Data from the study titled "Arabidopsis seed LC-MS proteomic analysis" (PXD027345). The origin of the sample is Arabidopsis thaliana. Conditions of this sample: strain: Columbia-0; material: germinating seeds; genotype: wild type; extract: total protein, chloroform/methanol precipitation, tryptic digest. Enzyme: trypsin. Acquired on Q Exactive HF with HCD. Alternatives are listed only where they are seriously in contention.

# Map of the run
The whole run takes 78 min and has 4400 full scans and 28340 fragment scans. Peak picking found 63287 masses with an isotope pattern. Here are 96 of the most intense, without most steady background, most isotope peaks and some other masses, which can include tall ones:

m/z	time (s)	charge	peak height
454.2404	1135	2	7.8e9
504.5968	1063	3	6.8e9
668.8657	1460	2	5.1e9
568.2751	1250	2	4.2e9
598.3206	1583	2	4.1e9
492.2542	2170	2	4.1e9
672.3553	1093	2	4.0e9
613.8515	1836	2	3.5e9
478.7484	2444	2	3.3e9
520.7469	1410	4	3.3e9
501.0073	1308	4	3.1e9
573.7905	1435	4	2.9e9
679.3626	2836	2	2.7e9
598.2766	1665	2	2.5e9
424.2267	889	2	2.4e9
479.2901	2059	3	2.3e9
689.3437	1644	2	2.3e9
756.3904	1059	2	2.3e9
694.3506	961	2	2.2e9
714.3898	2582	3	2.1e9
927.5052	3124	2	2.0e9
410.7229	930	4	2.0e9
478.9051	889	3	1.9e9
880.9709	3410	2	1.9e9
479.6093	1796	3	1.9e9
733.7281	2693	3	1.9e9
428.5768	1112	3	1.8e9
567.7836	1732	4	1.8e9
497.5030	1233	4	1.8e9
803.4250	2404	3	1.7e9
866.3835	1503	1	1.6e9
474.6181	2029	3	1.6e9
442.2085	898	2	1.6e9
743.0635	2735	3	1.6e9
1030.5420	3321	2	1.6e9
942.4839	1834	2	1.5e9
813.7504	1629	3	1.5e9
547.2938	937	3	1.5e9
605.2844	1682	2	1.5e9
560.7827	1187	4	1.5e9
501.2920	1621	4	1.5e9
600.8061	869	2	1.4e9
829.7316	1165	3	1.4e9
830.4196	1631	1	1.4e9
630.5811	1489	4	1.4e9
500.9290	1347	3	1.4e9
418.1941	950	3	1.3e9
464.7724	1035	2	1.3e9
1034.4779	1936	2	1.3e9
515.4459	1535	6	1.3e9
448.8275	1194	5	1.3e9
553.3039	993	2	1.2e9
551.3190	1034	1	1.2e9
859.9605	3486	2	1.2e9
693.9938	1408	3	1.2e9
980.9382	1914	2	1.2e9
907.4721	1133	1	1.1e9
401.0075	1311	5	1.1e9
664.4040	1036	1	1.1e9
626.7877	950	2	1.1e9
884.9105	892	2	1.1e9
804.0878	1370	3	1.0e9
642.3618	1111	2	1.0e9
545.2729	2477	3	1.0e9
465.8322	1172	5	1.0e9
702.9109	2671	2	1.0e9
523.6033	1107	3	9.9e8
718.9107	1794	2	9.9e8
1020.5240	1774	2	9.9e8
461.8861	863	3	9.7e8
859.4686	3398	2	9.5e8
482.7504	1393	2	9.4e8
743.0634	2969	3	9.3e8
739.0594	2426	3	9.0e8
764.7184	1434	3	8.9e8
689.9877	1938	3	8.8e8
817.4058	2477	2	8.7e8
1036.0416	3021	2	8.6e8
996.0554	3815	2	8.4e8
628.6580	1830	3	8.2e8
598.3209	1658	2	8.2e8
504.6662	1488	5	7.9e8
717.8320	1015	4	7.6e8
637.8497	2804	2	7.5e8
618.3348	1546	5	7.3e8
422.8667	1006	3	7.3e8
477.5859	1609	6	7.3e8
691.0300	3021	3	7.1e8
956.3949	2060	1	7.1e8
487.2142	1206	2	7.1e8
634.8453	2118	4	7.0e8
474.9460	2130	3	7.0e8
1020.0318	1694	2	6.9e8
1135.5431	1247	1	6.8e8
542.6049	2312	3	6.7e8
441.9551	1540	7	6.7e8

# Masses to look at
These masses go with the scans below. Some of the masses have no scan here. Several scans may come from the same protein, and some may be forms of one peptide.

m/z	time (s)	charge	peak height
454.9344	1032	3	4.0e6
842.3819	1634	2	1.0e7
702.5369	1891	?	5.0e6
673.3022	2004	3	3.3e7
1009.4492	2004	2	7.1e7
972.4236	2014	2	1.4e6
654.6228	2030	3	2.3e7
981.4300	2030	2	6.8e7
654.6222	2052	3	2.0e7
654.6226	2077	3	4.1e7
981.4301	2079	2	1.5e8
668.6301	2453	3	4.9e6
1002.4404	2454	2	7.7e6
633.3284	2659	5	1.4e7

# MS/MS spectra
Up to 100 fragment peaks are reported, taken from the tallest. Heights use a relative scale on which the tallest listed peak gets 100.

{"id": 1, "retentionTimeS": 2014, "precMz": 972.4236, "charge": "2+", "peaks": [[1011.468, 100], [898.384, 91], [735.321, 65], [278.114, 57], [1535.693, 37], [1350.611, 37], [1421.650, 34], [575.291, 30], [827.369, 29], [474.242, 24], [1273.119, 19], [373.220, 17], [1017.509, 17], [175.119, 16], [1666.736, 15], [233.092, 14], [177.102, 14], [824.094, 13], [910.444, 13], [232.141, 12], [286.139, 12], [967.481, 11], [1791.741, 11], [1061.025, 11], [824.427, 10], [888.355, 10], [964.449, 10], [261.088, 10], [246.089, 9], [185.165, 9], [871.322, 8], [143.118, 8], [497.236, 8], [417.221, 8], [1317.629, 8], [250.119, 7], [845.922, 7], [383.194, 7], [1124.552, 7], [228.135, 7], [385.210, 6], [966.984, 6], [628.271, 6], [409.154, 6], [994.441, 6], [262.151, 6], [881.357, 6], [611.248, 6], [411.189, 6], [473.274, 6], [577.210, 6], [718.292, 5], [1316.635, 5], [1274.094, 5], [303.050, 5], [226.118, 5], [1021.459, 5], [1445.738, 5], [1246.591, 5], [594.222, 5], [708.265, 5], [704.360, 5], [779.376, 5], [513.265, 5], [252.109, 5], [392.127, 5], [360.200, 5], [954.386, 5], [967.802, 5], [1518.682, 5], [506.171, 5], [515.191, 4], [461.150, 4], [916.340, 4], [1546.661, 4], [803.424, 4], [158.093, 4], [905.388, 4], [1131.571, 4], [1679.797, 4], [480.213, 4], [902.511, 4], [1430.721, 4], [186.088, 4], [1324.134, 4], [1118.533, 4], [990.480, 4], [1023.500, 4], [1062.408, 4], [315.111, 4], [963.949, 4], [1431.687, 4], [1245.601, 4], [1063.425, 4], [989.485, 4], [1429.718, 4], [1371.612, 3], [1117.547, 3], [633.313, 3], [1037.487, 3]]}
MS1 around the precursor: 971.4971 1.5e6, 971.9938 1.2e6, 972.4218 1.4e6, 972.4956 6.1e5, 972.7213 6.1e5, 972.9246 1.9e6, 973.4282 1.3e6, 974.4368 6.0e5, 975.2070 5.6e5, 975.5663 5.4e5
Call: YNMNAN[Ammonia-loss]EILYC[Carbamidomethyl]TGGQGR (prob. 0.70); or other (prob. 0.30)
From: 12S seed storage protein CRC (CRC, Q96318), if the peptide is right
Ions assigned: 158.09 = y1-NH3; 175.12 = y1; 186.09 = internal NA; 232.14 = y2; 246.09 = internal NM; 250.12 = a2; 261.09 = b2-NH3; 278.11 = b2; 360.20 = y3; 392.13 = b3-NH3; 409.15 = b3; 411.19 = internal AN[Ammonia-loss]EI; 417.22 = y4; 474.24 = y5; 497.24 = y9-H2O++; 506.17 = b4-NH3; 575.29 = y6; 577.21 = b5-NH3; 718.29 = y7-NH3; 735.32 = y7; 881.36 = y8-NH3; 898.38 = y8; 994.44 = y9-NH3; 1011.47 = y9; 1124.55 = y10; 1350.61 = y12; 1421.65 = y13; 1535.69 = y14; 1666.74 = y15

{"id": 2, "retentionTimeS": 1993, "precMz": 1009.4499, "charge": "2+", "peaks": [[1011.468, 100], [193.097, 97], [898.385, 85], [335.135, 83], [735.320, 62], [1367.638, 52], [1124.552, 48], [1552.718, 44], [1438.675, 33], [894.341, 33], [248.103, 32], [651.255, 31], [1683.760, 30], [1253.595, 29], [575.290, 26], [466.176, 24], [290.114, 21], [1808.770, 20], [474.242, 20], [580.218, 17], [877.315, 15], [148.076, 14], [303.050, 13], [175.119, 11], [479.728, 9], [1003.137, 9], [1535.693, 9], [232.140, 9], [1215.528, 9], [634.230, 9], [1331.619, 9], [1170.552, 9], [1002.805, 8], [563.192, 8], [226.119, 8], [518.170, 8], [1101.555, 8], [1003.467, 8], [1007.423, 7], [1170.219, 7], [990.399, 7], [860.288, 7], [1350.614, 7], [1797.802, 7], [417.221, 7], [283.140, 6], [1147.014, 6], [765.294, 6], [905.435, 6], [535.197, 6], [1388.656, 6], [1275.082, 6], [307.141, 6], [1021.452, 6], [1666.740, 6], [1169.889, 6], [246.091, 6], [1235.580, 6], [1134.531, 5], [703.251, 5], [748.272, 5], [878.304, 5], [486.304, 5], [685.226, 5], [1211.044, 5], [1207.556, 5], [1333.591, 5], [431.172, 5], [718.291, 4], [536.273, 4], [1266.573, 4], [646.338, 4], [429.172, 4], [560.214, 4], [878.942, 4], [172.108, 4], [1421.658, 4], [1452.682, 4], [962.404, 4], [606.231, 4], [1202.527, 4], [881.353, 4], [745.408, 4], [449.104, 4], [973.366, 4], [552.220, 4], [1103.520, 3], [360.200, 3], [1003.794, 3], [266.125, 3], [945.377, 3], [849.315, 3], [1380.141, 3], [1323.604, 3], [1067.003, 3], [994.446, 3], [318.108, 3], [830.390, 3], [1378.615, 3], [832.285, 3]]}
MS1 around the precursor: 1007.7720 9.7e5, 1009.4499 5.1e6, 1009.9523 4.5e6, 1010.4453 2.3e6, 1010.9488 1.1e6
Call: [Carbamidomethyl]-YNMNANEILYC[Carbamidomethyl]TGGQGR (prob. 0.45); or other (prob. 0.55)
From: 12S seed storage protein CRC (CRC, Q96318), if the peptide is right
Ions assigned: 175.12 = y1; 193.10 = a1; 232.14 = y2; 246.09 = internal NM; 307.14 = a2; 318.11 = b2-NH3; 335.14 = b2; 360.20 = y3; 417.22 = y4; 429.17 = internal NANE; 431.17 = internal NMNA; 466.18 = b3; 474.24 = y5; 552.22 = a4; 563.19 = b4-NH3; 575.29 = y6; 580.22 = b4; 634.23 = b5-NH3; 651.26 = b5; 718.29 = y7-NH3; 735.32 = y7; 748.27 = b6-NH3; 765.29 = b6; 877.32 = b7-NH3; 881.35 = y8-NH3; 894.34 = b7; 898.39 = y8; 990.40 = b8-NH3; 994.45 = y9-NH3; 1007.42 = b8; 1011.47 = y9; 1124.55 = y10; 1235.58 = y11-H2O; 1253.60 = y11; 1350.61 = y12-NH3; 1367.64 = y12; 1421.66 = y13-NH3; 1438.68 = y13; 1535.69 = y14-NH3; 1552.72 = y14; 1666.74 = y15-NH3; 1683.76 = y15; 1797.80 = y16

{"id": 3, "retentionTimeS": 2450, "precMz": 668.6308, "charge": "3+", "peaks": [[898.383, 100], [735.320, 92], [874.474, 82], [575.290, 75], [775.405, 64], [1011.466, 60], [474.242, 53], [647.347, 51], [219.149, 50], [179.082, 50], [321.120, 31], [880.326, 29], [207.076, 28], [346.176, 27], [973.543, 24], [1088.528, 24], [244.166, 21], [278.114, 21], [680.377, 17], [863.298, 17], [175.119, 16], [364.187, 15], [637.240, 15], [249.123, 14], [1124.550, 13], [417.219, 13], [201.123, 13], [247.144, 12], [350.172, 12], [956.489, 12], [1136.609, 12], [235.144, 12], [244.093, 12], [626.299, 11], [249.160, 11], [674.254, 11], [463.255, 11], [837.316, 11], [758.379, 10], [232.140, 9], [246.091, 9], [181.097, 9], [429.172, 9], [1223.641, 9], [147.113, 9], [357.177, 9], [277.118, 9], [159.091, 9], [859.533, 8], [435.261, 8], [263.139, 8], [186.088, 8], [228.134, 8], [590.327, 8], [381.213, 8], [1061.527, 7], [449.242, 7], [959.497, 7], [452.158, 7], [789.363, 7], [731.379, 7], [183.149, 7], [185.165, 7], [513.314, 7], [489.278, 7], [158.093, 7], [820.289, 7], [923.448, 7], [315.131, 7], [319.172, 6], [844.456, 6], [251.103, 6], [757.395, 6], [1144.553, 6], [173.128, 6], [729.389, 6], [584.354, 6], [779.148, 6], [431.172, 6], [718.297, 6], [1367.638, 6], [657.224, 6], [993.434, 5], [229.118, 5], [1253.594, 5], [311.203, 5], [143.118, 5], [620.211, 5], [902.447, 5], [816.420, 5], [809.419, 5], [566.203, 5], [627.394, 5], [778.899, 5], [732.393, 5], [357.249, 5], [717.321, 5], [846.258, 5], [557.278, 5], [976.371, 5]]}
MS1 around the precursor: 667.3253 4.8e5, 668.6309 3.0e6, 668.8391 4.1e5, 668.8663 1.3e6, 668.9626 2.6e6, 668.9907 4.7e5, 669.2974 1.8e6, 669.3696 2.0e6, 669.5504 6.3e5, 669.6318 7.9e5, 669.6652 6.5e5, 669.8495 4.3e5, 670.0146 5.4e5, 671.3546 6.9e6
Call: [Carbamyl]-YNMNANEILYC[Carbamidomethyl]TGGQGR (prob. 0.80); or other (prob. 0.20)
From: 12S seed storage protein CRC (CRC, Q96318), if the peptide is right
Ions assigned: 158.09 = y1-NH3; 175.12 = y1; 179.08 = a1; 186.09 = internal NA; 207.08 = b1; 232.14 = y2; 244.09 = internal NE; 246.09 = internal NM; 315.13 = internal ANE; 321.12 = b2; 357.18 = internal NEI; 417.22 = y4; 429.17 = internal NANE; 431.17 = internal NMNA; 452.16 = b3; 474.24 = y5; 557.28 = y6-H2O; 566.20 = b4; 575.29 = y6; 620.21 = b5-NH3; 637.24 = b5; 718.30 = y7-NH3; 735.32 = y7; 863.30 = b7-NH3; 880.33 = b7; 898.38 = y8; 1011.47 = y9; 1124.55 = y10; 1253.59 = y11; 1367.64 = y12

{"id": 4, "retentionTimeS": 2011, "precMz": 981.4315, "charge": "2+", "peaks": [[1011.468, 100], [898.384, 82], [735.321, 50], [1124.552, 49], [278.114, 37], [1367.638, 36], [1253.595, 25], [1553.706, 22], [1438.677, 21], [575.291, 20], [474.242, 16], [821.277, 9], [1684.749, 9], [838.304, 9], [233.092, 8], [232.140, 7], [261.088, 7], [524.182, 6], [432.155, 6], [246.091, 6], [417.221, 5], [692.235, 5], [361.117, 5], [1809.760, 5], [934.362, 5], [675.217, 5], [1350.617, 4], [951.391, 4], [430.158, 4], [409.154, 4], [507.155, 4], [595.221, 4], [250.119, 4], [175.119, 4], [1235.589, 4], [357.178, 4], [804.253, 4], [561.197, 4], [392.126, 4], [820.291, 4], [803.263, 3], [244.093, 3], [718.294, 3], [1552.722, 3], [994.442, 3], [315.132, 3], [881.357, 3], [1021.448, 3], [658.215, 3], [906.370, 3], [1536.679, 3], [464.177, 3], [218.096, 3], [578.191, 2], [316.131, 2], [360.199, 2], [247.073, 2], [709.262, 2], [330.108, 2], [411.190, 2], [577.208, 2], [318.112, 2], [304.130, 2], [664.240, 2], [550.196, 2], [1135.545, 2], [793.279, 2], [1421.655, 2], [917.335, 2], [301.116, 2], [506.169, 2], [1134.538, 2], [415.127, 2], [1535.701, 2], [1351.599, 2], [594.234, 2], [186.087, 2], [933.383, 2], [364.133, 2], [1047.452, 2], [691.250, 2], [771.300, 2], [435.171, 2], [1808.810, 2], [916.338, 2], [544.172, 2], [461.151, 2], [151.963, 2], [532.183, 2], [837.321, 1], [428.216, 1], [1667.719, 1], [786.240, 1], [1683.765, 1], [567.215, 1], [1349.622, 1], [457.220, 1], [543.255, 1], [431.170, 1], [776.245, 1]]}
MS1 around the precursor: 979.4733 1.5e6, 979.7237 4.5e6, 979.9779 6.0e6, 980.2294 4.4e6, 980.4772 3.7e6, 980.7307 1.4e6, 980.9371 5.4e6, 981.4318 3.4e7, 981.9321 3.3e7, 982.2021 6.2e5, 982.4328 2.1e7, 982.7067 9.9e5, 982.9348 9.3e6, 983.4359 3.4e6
Call: YNMN[Deamidated]ANEILYC[Carbamidomethyl]TGGQGR (prob. 0.99)
From: 12S seed storage protein CRC (CRC, Q96318)
Ions assigned: 175.12 = y1; 186.09 = internal AN; 218.10 = internal NM-CO; 232.14 = y2; 244.09 = internal NE; 246.09 = internal NM; 247.07 = internal MN[Deamidated]; 250.12 = a2; 261.09 = b2-NH3; 278.11 = b2; 301.12 = internal N[Deamidated]AN; 315.13 = internal ANE; 318.11 = internal MN[Deamidated]A; 357.18 = internal NEI; 360.20 = y3; 361.12 = internal NMN[Deamidated]; 392.13 = b3-NH3; 409.15 = b3; 417.22 = y4; 428.22 = internal ANEI; 430.16 = internal N[Deamidated]ANE; 432.16 = internal NMN[Deamidated]A; 457.22 = y5-NH3; 474.24 = y5; 506.17 = b4-H2O; 507.16 = b4-NH3; 524.18 = b4; 575.29 = y6; 577.21 = b5-H2O; 578.19 = b5-NH3; 595.22 = b5; 691.25 = b6-H2O; 692.24 = b6-NH3; 709.26 = b6; 718.29 = y7-NH3; 735.32 = y7; 820.29 = b7-H2O; 821.28 = b7-NH3; 838.30 = b7; 881.36 = y8-NH3; 898.38 = y8; 933.38 = b8-H2O; 934.36 = b8-NH3; 951.39 = b8; 994.44 = y9-NH3; 1011.47 = y9; 1047.45 = b9-NH3; 1124.55 = y10; 1235.59 = y11-H2O; 1253.60 = y11; 1349.62 = y12-H2O; 1350.62 = y12-NH3; 1367.64 = y12; 1421.66 = y13-NH3; 1438.68 = y13; 1535.70 = y14-H2O; 1536.68 = y14-NH3; 1553.71 = y14; 1667.72 = y15-NH3; 1684.75 = y15

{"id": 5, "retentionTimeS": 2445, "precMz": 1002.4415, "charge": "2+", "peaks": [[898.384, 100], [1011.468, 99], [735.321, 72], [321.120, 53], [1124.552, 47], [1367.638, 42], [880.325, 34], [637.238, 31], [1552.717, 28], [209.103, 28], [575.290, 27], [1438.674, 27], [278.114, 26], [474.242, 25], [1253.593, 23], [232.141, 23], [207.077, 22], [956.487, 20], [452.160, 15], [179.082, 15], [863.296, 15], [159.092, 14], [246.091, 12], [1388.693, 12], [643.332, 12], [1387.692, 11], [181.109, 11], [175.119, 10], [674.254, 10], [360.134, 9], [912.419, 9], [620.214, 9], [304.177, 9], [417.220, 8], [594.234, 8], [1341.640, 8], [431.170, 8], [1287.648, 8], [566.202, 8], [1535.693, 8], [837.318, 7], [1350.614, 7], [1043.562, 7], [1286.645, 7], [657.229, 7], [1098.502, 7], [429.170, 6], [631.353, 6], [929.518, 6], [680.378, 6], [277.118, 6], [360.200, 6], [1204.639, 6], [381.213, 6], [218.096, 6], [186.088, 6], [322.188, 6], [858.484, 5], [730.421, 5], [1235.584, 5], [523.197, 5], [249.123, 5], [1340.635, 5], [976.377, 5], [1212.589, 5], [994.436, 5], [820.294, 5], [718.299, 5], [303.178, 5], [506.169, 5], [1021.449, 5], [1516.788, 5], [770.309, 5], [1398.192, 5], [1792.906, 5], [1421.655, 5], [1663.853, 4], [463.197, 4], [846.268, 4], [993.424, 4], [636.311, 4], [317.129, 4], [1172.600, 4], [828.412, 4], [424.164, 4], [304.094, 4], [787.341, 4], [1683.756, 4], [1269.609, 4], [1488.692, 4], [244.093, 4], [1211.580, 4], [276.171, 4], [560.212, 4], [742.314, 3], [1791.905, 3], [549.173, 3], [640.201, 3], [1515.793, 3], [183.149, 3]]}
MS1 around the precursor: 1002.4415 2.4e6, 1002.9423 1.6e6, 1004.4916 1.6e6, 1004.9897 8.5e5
Relative to scan 4, this peptide measures about 42.02 Da heavier. Recurring here: that scan's y6, y7, y8, y9, y10, y11, y12 and y13. Moved by the same mass: scan 4's b4 to 566.20, b5 to 637.24, b7 to 880.33.
Call: [Carbamyl]-YNMNANEILYC[Carbamidomethyl]TGGQGR (prob. 0.75); or other (prob. 0.25)
From: 12S seed storage protein CRC (CRC, Q96318), if the peptide is right
Ions assigned: 175.12 = y1; 179.08 = a1; 186.09 = internal NA; 207.08 = b1; 218.10 = internal NM-CO; 232.14 = y2; 244.09 = internal NE; 246.09 = internal NM; 304.09 = b2-NH3; 317.13 = internal MNA; 321.12 = b2; 360.13 = internal NMN; 360.20 = y3; 417.22 = y4; 424.16 = a3; 429.17 = internal NANE; 431.17 = internal NMNA; 452.16 = b3; 474.24 = y5; 549.17 = b4-NH3; 566.20 = b4; 575.29 = y6; 620.21 = b5-NH3; 637.24 = b5; 718.30 = y7-NH3; 735.32 = y7; 863.30 = b7-NH3; 880.33 = b7; 898.38 = y8; 976.38 = b8-NH3; 994.44 = y9-NH3; 1011.47 = y9; 1124.55 = y10; 1235.58 = y11-H2O; 1253.59 = y11; 1350.61 = y12-NH3; 1367.64 = y12; 1421.66 = y13-NH3; 1438.67 = y13; 1535.69 = y14-NH3; 1552.72 = y14; 1683.76 = y15

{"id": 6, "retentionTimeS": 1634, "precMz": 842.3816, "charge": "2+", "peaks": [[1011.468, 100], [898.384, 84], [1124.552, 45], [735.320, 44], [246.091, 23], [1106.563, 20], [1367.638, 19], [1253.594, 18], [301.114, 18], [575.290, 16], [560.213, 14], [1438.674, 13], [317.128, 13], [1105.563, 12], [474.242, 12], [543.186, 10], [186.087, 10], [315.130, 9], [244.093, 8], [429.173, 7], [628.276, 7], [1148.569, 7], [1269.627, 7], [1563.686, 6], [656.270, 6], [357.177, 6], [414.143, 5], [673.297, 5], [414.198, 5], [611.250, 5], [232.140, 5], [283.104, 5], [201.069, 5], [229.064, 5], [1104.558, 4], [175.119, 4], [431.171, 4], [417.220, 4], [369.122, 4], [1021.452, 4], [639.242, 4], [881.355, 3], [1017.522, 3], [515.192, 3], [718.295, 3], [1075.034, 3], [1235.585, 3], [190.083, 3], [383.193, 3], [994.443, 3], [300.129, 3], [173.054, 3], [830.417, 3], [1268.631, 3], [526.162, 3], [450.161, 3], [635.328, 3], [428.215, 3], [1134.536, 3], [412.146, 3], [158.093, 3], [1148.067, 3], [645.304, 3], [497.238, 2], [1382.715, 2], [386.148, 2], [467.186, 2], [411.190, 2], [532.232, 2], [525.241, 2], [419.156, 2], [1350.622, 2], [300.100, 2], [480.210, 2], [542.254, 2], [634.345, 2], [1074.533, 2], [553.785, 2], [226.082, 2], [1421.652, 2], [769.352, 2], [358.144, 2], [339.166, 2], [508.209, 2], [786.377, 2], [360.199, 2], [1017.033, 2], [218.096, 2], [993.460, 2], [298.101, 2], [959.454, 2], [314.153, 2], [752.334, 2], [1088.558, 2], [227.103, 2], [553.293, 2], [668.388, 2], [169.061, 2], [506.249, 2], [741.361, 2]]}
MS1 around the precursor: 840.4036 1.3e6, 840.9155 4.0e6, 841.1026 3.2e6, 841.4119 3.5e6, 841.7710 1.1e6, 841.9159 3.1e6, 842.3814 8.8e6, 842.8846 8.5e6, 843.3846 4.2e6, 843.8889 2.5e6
Relative to scan 4, the neutral mass is about 278.10 Da lighter. Recurring here: that scan's y6, y7, y8, y9, y10, y11, y12 and y13. Moved by the same mass: scan 4's b5 to 317.13 (b3 here), b6 to 431.17 (b4 here), b7 to 560.21 (b5 here), b8 to 673.30 (b6 here).
Call: MNANEILYC[Carbamidomethyl]TGGQGR (prob. 0.99)
From: 12S seed storage protein CRC (CRC, Q96318)
Ions assigned: 158.09 = y1-NH3; 175.12 = y1; 186.09 = internal NA; 218.10 = a2; 226.08 = internal NE-H2O; 229.06 = b2-NH3; 232.14 = y2; 244.09 = internal NE; 246.09 = b2; 300.10 = b3-NH3; 300.13 = internal NAN; 315.13 = internal ANE; 317.13 = b3; 339.17 = internal NEI-H2O; 357.18 = internal NEI; 360.20 = y3; 414.14 = b4-NH3; 417.22 = y4; 428.22 = internal ANEI; 429.17 = internal NANE; 431.17 = b4; 474.24 = y5; 543.19 = b5-NH3; 560.21 = b5; 575.29 = y6; 645.30 = a6; 656.27 = b6-NH3; 673.30 = b6; 718.30 = y7-NH3; 735.32 = y7; 769.35 = b7-NH3; 786.38 = b7; 881.36 = y8-NH3; 898.38 = y8; 993.46 = y9-H2O; 994.44 = y9-NH3; 1011.47 = y9; 1124.55 = y10; 1235.59 = y11-H2O; 1253.59 = y11; 1350.62 = y12-NH3; 1367.64 = y12; 1421.65 = y13-NH3; 1438.67 = y13

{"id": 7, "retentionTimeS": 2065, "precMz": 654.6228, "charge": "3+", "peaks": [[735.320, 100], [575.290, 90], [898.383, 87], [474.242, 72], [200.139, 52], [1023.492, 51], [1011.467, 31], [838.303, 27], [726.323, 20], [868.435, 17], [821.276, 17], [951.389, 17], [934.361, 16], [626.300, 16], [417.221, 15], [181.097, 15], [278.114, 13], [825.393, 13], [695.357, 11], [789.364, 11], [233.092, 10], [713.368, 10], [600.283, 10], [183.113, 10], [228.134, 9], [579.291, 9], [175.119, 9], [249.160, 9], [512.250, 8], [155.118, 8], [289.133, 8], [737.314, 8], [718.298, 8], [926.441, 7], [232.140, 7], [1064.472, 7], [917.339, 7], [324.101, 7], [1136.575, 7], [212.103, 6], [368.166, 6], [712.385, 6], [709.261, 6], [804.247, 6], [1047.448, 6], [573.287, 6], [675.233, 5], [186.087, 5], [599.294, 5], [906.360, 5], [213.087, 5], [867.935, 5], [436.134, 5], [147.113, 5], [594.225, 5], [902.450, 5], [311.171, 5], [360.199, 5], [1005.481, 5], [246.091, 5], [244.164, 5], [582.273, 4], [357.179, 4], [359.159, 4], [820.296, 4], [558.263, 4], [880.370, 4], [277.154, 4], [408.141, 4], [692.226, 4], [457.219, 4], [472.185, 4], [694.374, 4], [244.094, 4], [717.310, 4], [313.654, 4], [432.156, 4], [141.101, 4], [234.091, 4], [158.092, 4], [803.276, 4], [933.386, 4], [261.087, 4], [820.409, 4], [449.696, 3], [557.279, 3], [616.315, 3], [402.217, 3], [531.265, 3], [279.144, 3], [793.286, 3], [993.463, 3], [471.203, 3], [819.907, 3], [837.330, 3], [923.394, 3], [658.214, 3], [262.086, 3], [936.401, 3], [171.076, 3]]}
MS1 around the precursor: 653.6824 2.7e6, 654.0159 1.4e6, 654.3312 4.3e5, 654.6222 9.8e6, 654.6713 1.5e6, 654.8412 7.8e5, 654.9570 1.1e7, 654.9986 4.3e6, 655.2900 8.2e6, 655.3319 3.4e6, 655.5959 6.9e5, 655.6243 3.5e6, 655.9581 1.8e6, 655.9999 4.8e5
Call: YNMNAN[Deamidated]EILYC[Carbamidomethyl]TGGQGR (prob. 0.50); or YNMN[Deamidated]ANEILYC[Carbamidomethyl]TGGQGR (prob. 0.50)
The site of the modification is ambiguous.
From: 12S seed storage protein CRC (CRC, Q96318)
Ions assigned for the leading candidate: 158.09 = y1-NH3; 175.12 = y1; 186.09 = internal NA; 232.14 = y2; 234.09 = internal C[Carbamidomethyl]T-CO; 246.09 = internal NM; 249.16 = internal LY-CO; 261.09 = b2-NH3; 262.09 = internal C[Carbamidomethyl]T; 277.15 = internal LY; 278.11 = b2; 279.14 = y6-H2O++; 324.10 = internal YC[Carbamidomethyl]; 359.16 = y7-H2O++; 360.20 = y3; 368.17 = y7++; 417.22 = y4; 432.16 = internal MNAN[Deamidated]; 449.70 = y8++; 457.22 = y5-NH3; 474.24 = y5; 557.28 = y6-H2O; 558.26 = y6-NH3; 575.29 = y6; 709.26 = b6; 717.31 = y7-H2O; 718.30 = y7-NH3; 735.32 = y7; 820.30 = b7-H2O; 821.28 = b7-NH3; 838.30 = b7; 880.37 = y8-H2O; 898.38 = y8; 923.39 = a8; 933.39 = b8-H2O; 934.36 = b8-NH3; 951.39 = b8; 993.46 = y9-H2O; 1011.47 = y9; 1047.45 = b9-NH3; 1064.47 = b9

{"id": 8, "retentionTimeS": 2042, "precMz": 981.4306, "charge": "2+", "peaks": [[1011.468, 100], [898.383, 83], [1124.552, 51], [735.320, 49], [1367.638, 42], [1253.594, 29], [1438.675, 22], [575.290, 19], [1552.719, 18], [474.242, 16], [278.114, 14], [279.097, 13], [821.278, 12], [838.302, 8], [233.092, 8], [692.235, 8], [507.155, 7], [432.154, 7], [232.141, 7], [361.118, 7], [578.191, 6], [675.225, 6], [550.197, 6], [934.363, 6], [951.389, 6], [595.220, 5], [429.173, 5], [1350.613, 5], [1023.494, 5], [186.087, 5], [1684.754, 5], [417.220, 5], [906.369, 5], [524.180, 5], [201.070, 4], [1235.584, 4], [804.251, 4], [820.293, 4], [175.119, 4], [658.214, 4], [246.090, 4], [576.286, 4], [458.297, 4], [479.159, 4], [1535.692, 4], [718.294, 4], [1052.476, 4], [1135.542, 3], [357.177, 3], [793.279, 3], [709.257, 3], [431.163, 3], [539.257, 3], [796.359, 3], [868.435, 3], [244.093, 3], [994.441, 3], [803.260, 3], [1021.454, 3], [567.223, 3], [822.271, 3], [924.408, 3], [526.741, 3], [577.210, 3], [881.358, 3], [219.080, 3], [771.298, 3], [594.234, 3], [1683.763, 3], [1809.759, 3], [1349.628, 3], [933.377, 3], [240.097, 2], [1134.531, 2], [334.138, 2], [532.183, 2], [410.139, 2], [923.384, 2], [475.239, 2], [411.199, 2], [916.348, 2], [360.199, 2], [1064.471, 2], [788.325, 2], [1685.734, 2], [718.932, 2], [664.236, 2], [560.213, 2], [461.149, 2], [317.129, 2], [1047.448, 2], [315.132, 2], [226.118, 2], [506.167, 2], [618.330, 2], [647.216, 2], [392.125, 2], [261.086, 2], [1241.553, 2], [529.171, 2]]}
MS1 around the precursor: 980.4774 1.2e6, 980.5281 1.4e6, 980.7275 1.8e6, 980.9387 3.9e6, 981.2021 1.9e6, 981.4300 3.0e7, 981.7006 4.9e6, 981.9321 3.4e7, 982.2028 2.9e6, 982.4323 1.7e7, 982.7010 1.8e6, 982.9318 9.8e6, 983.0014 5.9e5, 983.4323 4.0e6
The same precursor as scan 4. A modification may sit on another residue here, which would move the fragments between the two sites. Shared peaks include that scan's y6, y7, y8, y9, y10, y11, y12 and y13.
Call: YN[Deamidated]MNANEILYC[Carbamidomethyl]TGGQGR (prob. 0.95)
From: 12S seed storage protein CRC (CRC, Q96318)
Ions assigned: 175.12 = y1; 186.09 = internal NA; 232.14 = y2; 244.09 = internal NE; 246.09 = internal MN; 261.09 = b2-H2O; 279.10 = b2; 315.13 = internal ANE; 317.13 = internal MNA; 357.18 = internal NEI; 360.20 = y3; 361.12 = internal N[Deamidated]MN; 392.13 = b3-H2O; 410.14 = b3; 417.22 = y4; 429.17 = internal NANE; 432.15 = internal N[Deamidated]MNA; 474.24 = y5; 506.17 = b4-H2O; 507.16 = b4-NH3; 524.18 = b4; 567.22 = a5; 575.29 = y6; 577.21 = b5-H2O; 578.19 = b5-NH3; 595.22 = b5; 692.24 = b6-NH3; 709.26 = b6; 718.29 = y7-NH3; 735.32 = y7; 820.29 = b7-H2O; 821.28 = b7-NH3; 838.30 = b7; 881.36 = y8-NH3; 898.38 = y8; 933.38 = b8-H2O; 934.36 = b8-NH3; 951.39 = b8; 994.44 = y9-NH3; 1011.47 = y9; 1047.45 = b9-NH3; 1064.47 = b9; 1124.55 = y10; 1235.58 = y11-H2O; 1253.59 = y11; 1349.63 = y12-H2O; 1350.61 = y12-NH3; 1367.64 = y12; 1438.68 = y13; 1535.69 = y14-NH3; 1552.72 = y14; 1683.76 = y15; 1684.75 = y15 iso1

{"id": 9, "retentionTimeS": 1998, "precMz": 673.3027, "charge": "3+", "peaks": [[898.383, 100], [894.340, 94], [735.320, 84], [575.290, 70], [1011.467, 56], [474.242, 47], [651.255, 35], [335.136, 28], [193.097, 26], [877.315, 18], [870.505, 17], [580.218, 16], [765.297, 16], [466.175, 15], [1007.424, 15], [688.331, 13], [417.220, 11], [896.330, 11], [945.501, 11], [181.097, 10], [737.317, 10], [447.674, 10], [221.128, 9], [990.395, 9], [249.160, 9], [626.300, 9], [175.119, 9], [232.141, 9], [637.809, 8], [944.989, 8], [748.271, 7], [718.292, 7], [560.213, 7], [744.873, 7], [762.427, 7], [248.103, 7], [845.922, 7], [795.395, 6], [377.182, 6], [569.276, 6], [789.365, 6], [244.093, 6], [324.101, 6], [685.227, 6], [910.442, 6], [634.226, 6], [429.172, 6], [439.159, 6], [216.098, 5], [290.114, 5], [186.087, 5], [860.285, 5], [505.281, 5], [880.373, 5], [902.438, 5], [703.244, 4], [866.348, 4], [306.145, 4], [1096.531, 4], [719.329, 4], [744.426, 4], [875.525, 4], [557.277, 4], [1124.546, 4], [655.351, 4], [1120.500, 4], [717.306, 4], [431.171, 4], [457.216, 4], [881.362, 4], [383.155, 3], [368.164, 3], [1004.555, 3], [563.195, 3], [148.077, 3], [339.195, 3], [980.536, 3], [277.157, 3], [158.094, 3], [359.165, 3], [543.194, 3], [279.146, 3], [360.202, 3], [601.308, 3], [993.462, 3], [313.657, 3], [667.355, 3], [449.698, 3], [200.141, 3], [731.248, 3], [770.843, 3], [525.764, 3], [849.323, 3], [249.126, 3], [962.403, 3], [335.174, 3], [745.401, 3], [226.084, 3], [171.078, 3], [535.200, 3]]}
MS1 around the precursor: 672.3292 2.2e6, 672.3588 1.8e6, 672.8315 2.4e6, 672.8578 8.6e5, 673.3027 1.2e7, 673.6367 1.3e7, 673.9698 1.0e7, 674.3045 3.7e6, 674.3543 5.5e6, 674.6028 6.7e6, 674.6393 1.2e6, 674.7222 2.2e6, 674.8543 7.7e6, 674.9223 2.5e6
Against scan 4, this peptide measures about 56.04 Da heavier. Recurring here: that scan's y3, y4, y5, y6, y7, y8, y9 and y10. Moved by the same mass: scan 4's b4 to 580.22, b5 to 651.26, b6 to 765.30, b7 to 894.34, b8 to 1007.42.
Call: [Carbamidomethyl]-YNMNANEILYC[Carbamidomethyl]TGGQGR (prob. 0.65); or other (prob. 0.35)
From: 12S seed storage protein CRC (CRC, Q96318), if the peptide is right
Ions assigned: 158.09 = y1-NH3; 175.12 = y1; 186.09 = internal NA; 193.10 = a1; 216.10 = internal TGG; 226.08 = internal NE-H2O; 232.14 = y2; 244.09 = internal NE; 279.15 = y6-H2O++; 324.10 = internal YC[Carbamidomethyl]; 335.14 = b2; 360.20 = y3; 368.16 = y7++; 417.22 = y4; 429.17 = internal NANE; 431.17 = internal NMNA; 449.70 = y8++; 457.22 = y5-NH3; 466.18 = b3; 474.24 = y5; 557.28 = y6-H2O; 563.20 = b4-NH3; 575.29 = y6; 580.22 = b4; 634.23 = b5-NH3; 651.26 = b5; 717.31 = y7-H2O; 718.29 = y7-NH3; 735.32 = y7; 748.27 = b6-NH3; 765.30 = b6; 866.35 = a7; 877.32 = b7-NH3; 880.37 = y8-H2O; 881.36 = y8-NH3; 894.34 = b7; 898.38 = y8; 990.40 = b8-NH3; 993.46 = y9-H2O; 1007.42 = b8; 1011.47 = y9; 1120.50 = b9; 1124.55 = y10

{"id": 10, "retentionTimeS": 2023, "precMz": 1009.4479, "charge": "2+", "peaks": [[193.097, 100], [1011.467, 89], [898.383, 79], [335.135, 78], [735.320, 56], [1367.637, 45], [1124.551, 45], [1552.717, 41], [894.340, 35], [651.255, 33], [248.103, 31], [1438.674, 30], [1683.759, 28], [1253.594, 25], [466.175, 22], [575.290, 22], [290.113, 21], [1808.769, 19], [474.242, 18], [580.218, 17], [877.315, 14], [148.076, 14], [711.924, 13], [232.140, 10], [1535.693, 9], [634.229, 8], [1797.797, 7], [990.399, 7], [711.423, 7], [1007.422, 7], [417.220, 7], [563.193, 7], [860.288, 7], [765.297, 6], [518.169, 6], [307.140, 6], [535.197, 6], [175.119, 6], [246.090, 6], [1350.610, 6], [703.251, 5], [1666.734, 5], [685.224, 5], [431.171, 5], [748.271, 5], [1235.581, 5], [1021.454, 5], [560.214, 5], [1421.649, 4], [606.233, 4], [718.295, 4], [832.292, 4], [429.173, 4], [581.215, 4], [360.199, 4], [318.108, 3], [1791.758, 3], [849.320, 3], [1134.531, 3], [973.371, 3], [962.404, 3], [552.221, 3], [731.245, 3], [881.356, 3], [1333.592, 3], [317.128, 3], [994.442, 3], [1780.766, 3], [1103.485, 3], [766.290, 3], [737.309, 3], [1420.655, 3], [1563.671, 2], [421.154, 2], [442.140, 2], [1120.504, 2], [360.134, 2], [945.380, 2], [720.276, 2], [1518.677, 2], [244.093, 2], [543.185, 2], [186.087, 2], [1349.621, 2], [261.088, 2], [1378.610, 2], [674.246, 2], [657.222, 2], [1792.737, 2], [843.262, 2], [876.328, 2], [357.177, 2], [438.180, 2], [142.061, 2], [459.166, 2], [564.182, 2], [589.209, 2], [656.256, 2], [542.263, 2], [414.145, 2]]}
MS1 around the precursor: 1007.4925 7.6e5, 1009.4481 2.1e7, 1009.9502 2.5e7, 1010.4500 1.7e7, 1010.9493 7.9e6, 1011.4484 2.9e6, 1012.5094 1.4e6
Call: [Carbamidomethyl]-YNMNANEILYC[Carbamidomethyl]TGGQGR (prob. 0.25); or other (prob. 0.75)
From: 12S seed storage protein CRC (CRC, Q96318), if the peptide is right
Ions assigned: 175.12 = y1; 186.09 = internal NA; 193.10 = a1; 232.14 = y2; 244.09 = internal NE; 246.09 = internal NM; 307.14 = a2; 317.13 = b2-H2O; 318.11 = b2-NH3; 335.14 = b2; 357.18 = internal NEI; 360.13 = internal NMN; 360.20 = y3; 417.22 = y4; 429.17 = internal NANE; 431.17 = internal NMNA; 438.18 = a3; 466.18 = b3; 474.24 = y5; 552.22 = a4; 563.19 = b4-NH3; 575.29 = y6; 580.22 = b4; 634.23 = b5-NH3; 651.26 = b5; 718.30 = y7-NH3; 735.32 = y7; 748.27 = b6-NH3; 765.30 = b6; 876.33 = b7-H2O; 877.32 = b7-NH3; 881.36 = y8-NH3; 894.34 = b7; 898.38 = y8; 990.40 = b8-NH3; 994.44 = y9-NH3; 1007.42 = b8; 1011.47 = y9; 1103.49 = b9-NH3; 1120.50 = b9; 1124.55 = y10; 1235.58 = y11-H2O; 1253.59 = y11; 1349.62 = y12-H2O; 1350.61 = y12-NH3; 1367.64 = y12; 1420.66 = y13-H2O; 1421.65 = y13-NH3; 1438.67 = y13; 1535.69 = y14-NH3; 1552.72 = y14; 1666.73 = y15-NH3; 1683.76 = y15; 1780.77 = y16-NH3; 1797.80 = y16

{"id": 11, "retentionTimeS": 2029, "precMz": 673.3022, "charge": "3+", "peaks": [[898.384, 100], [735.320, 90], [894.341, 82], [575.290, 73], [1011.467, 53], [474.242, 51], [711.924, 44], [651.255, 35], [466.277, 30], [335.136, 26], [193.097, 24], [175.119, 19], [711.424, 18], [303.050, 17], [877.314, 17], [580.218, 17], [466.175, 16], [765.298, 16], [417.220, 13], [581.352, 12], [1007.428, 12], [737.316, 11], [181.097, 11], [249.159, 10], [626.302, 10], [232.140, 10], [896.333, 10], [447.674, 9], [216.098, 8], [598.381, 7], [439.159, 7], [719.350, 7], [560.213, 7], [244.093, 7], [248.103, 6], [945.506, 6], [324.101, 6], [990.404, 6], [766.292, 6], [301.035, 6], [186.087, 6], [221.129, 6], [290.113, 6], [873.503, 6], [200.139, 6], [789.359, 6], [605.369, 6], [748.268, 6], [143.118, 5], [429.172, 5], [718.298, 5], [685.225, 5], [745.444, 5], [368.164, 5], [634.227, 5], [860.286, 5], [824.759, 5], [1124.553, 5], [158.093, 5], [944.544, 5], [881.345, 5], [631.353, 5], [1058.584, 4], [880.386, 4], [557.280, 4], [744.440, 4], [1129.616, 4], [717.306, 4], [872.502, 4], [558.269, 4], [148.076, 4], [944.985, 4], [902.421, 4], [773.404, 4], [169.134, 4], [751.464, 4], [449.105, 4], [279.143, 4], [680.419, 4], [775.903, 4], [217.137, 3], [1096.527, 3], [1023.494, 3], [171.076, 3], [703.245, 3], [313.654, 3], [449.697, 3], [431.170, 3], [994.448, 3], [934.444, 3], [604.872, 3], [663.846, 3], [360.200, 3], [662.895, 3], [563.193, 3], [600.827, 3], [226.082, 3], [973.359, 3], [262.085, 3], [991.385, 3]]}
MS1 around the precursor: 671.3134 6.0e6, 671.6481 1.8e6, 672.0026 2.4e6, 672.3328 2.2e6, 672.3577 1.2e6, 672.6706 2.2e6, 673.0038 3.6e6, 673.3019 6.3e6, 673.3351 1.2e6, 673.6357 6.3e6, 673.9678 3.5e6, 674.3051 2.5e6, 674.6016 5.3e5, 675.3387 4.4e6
Compared with scan 4, the neutral mass is about 56.04 Da heavier. Recurring here: that scan's y3, y4, y5, y6, y7, y8, y9 and y10. Moved by the same mass: that scan's b4 to 580.22, b5 to 651.26, b6 to 765.30, b7 to 894.34, b8 to 1007.43.
Call: [Carbamidomethyl]-YNMNANEILYC[Carbamidomethyl]TGGQGR (prob. 0.65); or other (prob. 0.35)
From: 12S seed storage protein CRC (CRC, Q96318), if the peptide is right
Ions assigned: 158.09 = y1-NH3; 175.12 = y1; 186.09 = internal NA; 193.10 = a1; 216.10 = internal TGG; 226.08 = internal NE-H2O; 232.14 = y2; 244.09 = internal NE; 262.09 = internal C[Carbamidomethyl]T; 279.14 = y6-H2O++; 324.10 = internal YC[Carbamidomethyl]; 335.14 = b2; 360.20 = y3; 368.16 = y7++; 417.22 = y4; 429.17 = internal NANE; 431.17 = internal NMNA; 449.70 = y8++; 466.18 = b3; 474.24 = y5; 557.28 = y6-H2O; 558.27 = y6-NH3; 563.19 = b4-NH3; 575.29 = y6; 580.22 = b4; 634.23 = b5-NH3; 651.26 = b5; 717.31 = y7-H2O; 718.30 = y7-NH3; 735.32 = y7; 748.27 = b6-NH3; 765.30 = b6; 877.31 = b7-NH3; 894.34 = b7; 898.38 = y8; 990.40 = b8-NH3; 994.45 = y9-NH3; 1007.43 = b8; 1011.47 = y9; 1124.55 = y10

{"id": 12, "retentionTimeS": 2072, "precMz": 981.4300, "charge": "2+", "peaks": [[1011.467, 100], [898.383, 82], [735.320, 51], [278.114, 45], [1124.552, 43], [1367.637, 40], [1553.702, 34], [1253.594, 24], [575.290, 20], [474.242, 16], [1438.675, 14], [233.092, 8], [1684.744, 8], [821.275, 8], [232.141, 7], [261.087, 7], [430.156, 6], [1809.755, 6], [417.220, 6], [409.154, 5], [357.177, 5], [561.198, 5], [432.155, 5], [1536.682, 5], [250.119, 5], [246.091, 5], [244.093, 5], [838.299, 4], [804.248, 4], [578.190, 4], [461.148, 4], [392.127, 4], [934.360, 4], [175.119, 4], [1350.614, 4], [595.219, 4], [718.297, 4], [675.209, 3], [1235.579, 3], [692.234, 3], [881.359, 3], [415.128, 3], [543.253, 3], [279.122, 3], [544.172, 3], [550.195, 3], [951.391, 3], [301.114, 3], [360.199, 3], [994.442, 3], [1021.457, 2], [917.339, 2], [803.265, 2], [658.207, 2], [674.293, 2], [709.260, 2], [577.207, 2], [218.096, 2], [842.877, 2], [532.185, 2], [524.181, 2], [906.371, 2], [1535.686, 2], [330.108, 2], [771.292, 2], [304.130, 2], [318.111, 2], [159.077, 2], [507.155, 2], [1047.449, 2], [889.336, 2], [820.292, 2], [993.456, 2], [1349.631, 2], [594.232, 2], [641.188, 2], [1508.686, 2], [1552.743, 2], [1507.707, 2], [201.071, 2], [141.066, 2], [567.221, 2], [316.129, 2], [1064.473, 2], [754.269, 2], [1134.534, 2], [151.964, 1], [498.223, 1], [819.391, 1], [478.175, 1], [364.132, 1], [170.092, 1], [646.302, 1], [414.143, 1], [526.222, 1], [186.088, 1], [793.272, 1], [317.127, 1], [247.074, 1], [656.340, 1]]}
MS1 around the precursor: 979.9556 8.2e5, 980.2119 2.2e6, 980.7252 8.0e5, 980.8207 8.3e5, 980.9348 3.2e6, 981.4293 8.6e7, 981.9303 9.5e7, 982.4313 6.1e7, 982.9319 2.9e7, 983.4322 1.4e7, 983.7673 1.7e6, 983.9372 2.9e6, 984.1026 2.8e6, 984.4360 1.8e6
Same precursor as scan 8. A modification may sit on another residue here, which would move the fragments between the two sites. The peaks in common include scan 8's y6, y7, y8, y9, y10, y11, y12 and y13.
Call: YNMN[Deamidated]ANEILYC[Carbamidomethyl]TGGQGR (prob. 0.99)
From: 12S seed storage protein CRC (CRC, Q96318)
Ions assigned: 141.07 = internal TG-H2O; 159.08 = internal TG; 175.12 = y1; 186.09 = internal AN; 218.10 = internal NM-CO; 232.14 = y2; 244.09 = internal NE; 246.09 = internal NM; 247.07 = internal MN[Deamidated]; 250.12 = a2; 261.09 = b2-NH3; 278.11 = b2; 301.11 = internal N[Deamidated]AN; 318.11 = internal MN[Deamidated]A; 357.18 = internal NEI; 360.20 = y3; 392.13 = b3-NH3; 409.15 = b3; 417.22 = y4; 430.16 = internal N[Deamidated]ANE; 432.16 = internal NMN[Deamidated]A; 474.24 = y5; 507.16 = b4-NH3; 524.18 = b4; 567.22 = a5; 575.29 = y6; 577.21 = b5-H2O; 578.19 = b5-NH3; 595.22 = b5; 692.23 = b6-NH3; 709.26 = b6; 718.30 = y7-NH3; 735.32 = y7; 820.29 = b7-H2O; 821.28 = b7-NH3; 838.30 = b7; 842.88 = y15++; 881.36 = y8-NH3; 898.38 = y8; 934.36 = b8-NH3; 951.39 = b8; 993.46 = y9-H2O; 994.44 = y9-NH3; 1011.47 = y9; 1047.45 = b9-NH3; 1064.47 = b9; 1124.55 = y10; 1235.58 = y11-H2O; 1253.59 = y11; 1349.63 = y12-H2O; 1350.61 = y12-NH3; 1367.64 = y12; 1438.68 = y13; 1535.69 = y14-H2O; 1536.68 = y14-NH3; 1553.70 = y14; 1684.74 = y15

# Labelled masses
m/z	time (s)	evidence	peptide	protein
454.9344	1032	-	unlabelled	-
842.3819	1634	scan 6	MNANEILYC[Carbamidomethyl]TGGQGR	CRC
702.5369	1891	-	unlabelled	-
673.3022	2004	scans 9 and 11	[Carbamidomethyl]-YNMNANEILYC[Carbamidomethyl]TGGQGR (uncertain)	CRC, if the peptide is right
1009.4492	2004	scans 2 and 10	[Carbamidomethyl]-YNMNANEILYC[Carbamidomethyl]TGGQGR (only a guess)	CRC, if the peptide is right
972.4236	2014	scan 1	YNMNAN[Ammonia-loss]EILYC[Carbamidomethyl]TGGQGR (uncertain)	CRC, if the peptide is right
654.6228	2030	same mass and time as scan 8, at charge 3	YN[Deamidated]MNANEILYC[Carbamidomethyl]TGGQGR	CRC
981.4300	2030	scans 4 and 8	YNMN[Deamidated]ANEILYC[Carbamidomethyl]TGGQGR	CRC
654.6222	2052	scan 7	YNMNAN[Deamidated]EILYC[Carbamidomethyl]TGGQGR (site uncertain)	CRC
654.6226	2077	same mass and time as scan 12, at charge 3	YNMN[Deamidated]ANEILYC[Carbamidomethyl]TGGQGR	CRC
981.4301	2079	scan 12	YNMN[Deamidated]ANEILYC[Carbamidomethyl]TGGQGR	CRC
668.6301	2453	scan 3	[Carbamyl]-YNMNANEILYC[Carbamidomethyl]TGGQGR (uncertain)	CRC, if the peptide is right
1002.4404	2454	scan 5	[Carbamyl]-YNMNANEILYC[Carbamidomethyl]TGGQGR (uncertain)	CRC, if the peptide is right
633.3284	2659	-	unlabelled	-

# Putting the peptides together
- Scans 4, 6, 7, 8 and 12: 2 peptides of 12S seed storage protein CRC (CRC, Q96318). These scans cover residues 397-413 of its 524 residues. Scans 1, 2, 3, 5, 9, 10 and 11 may belong here too.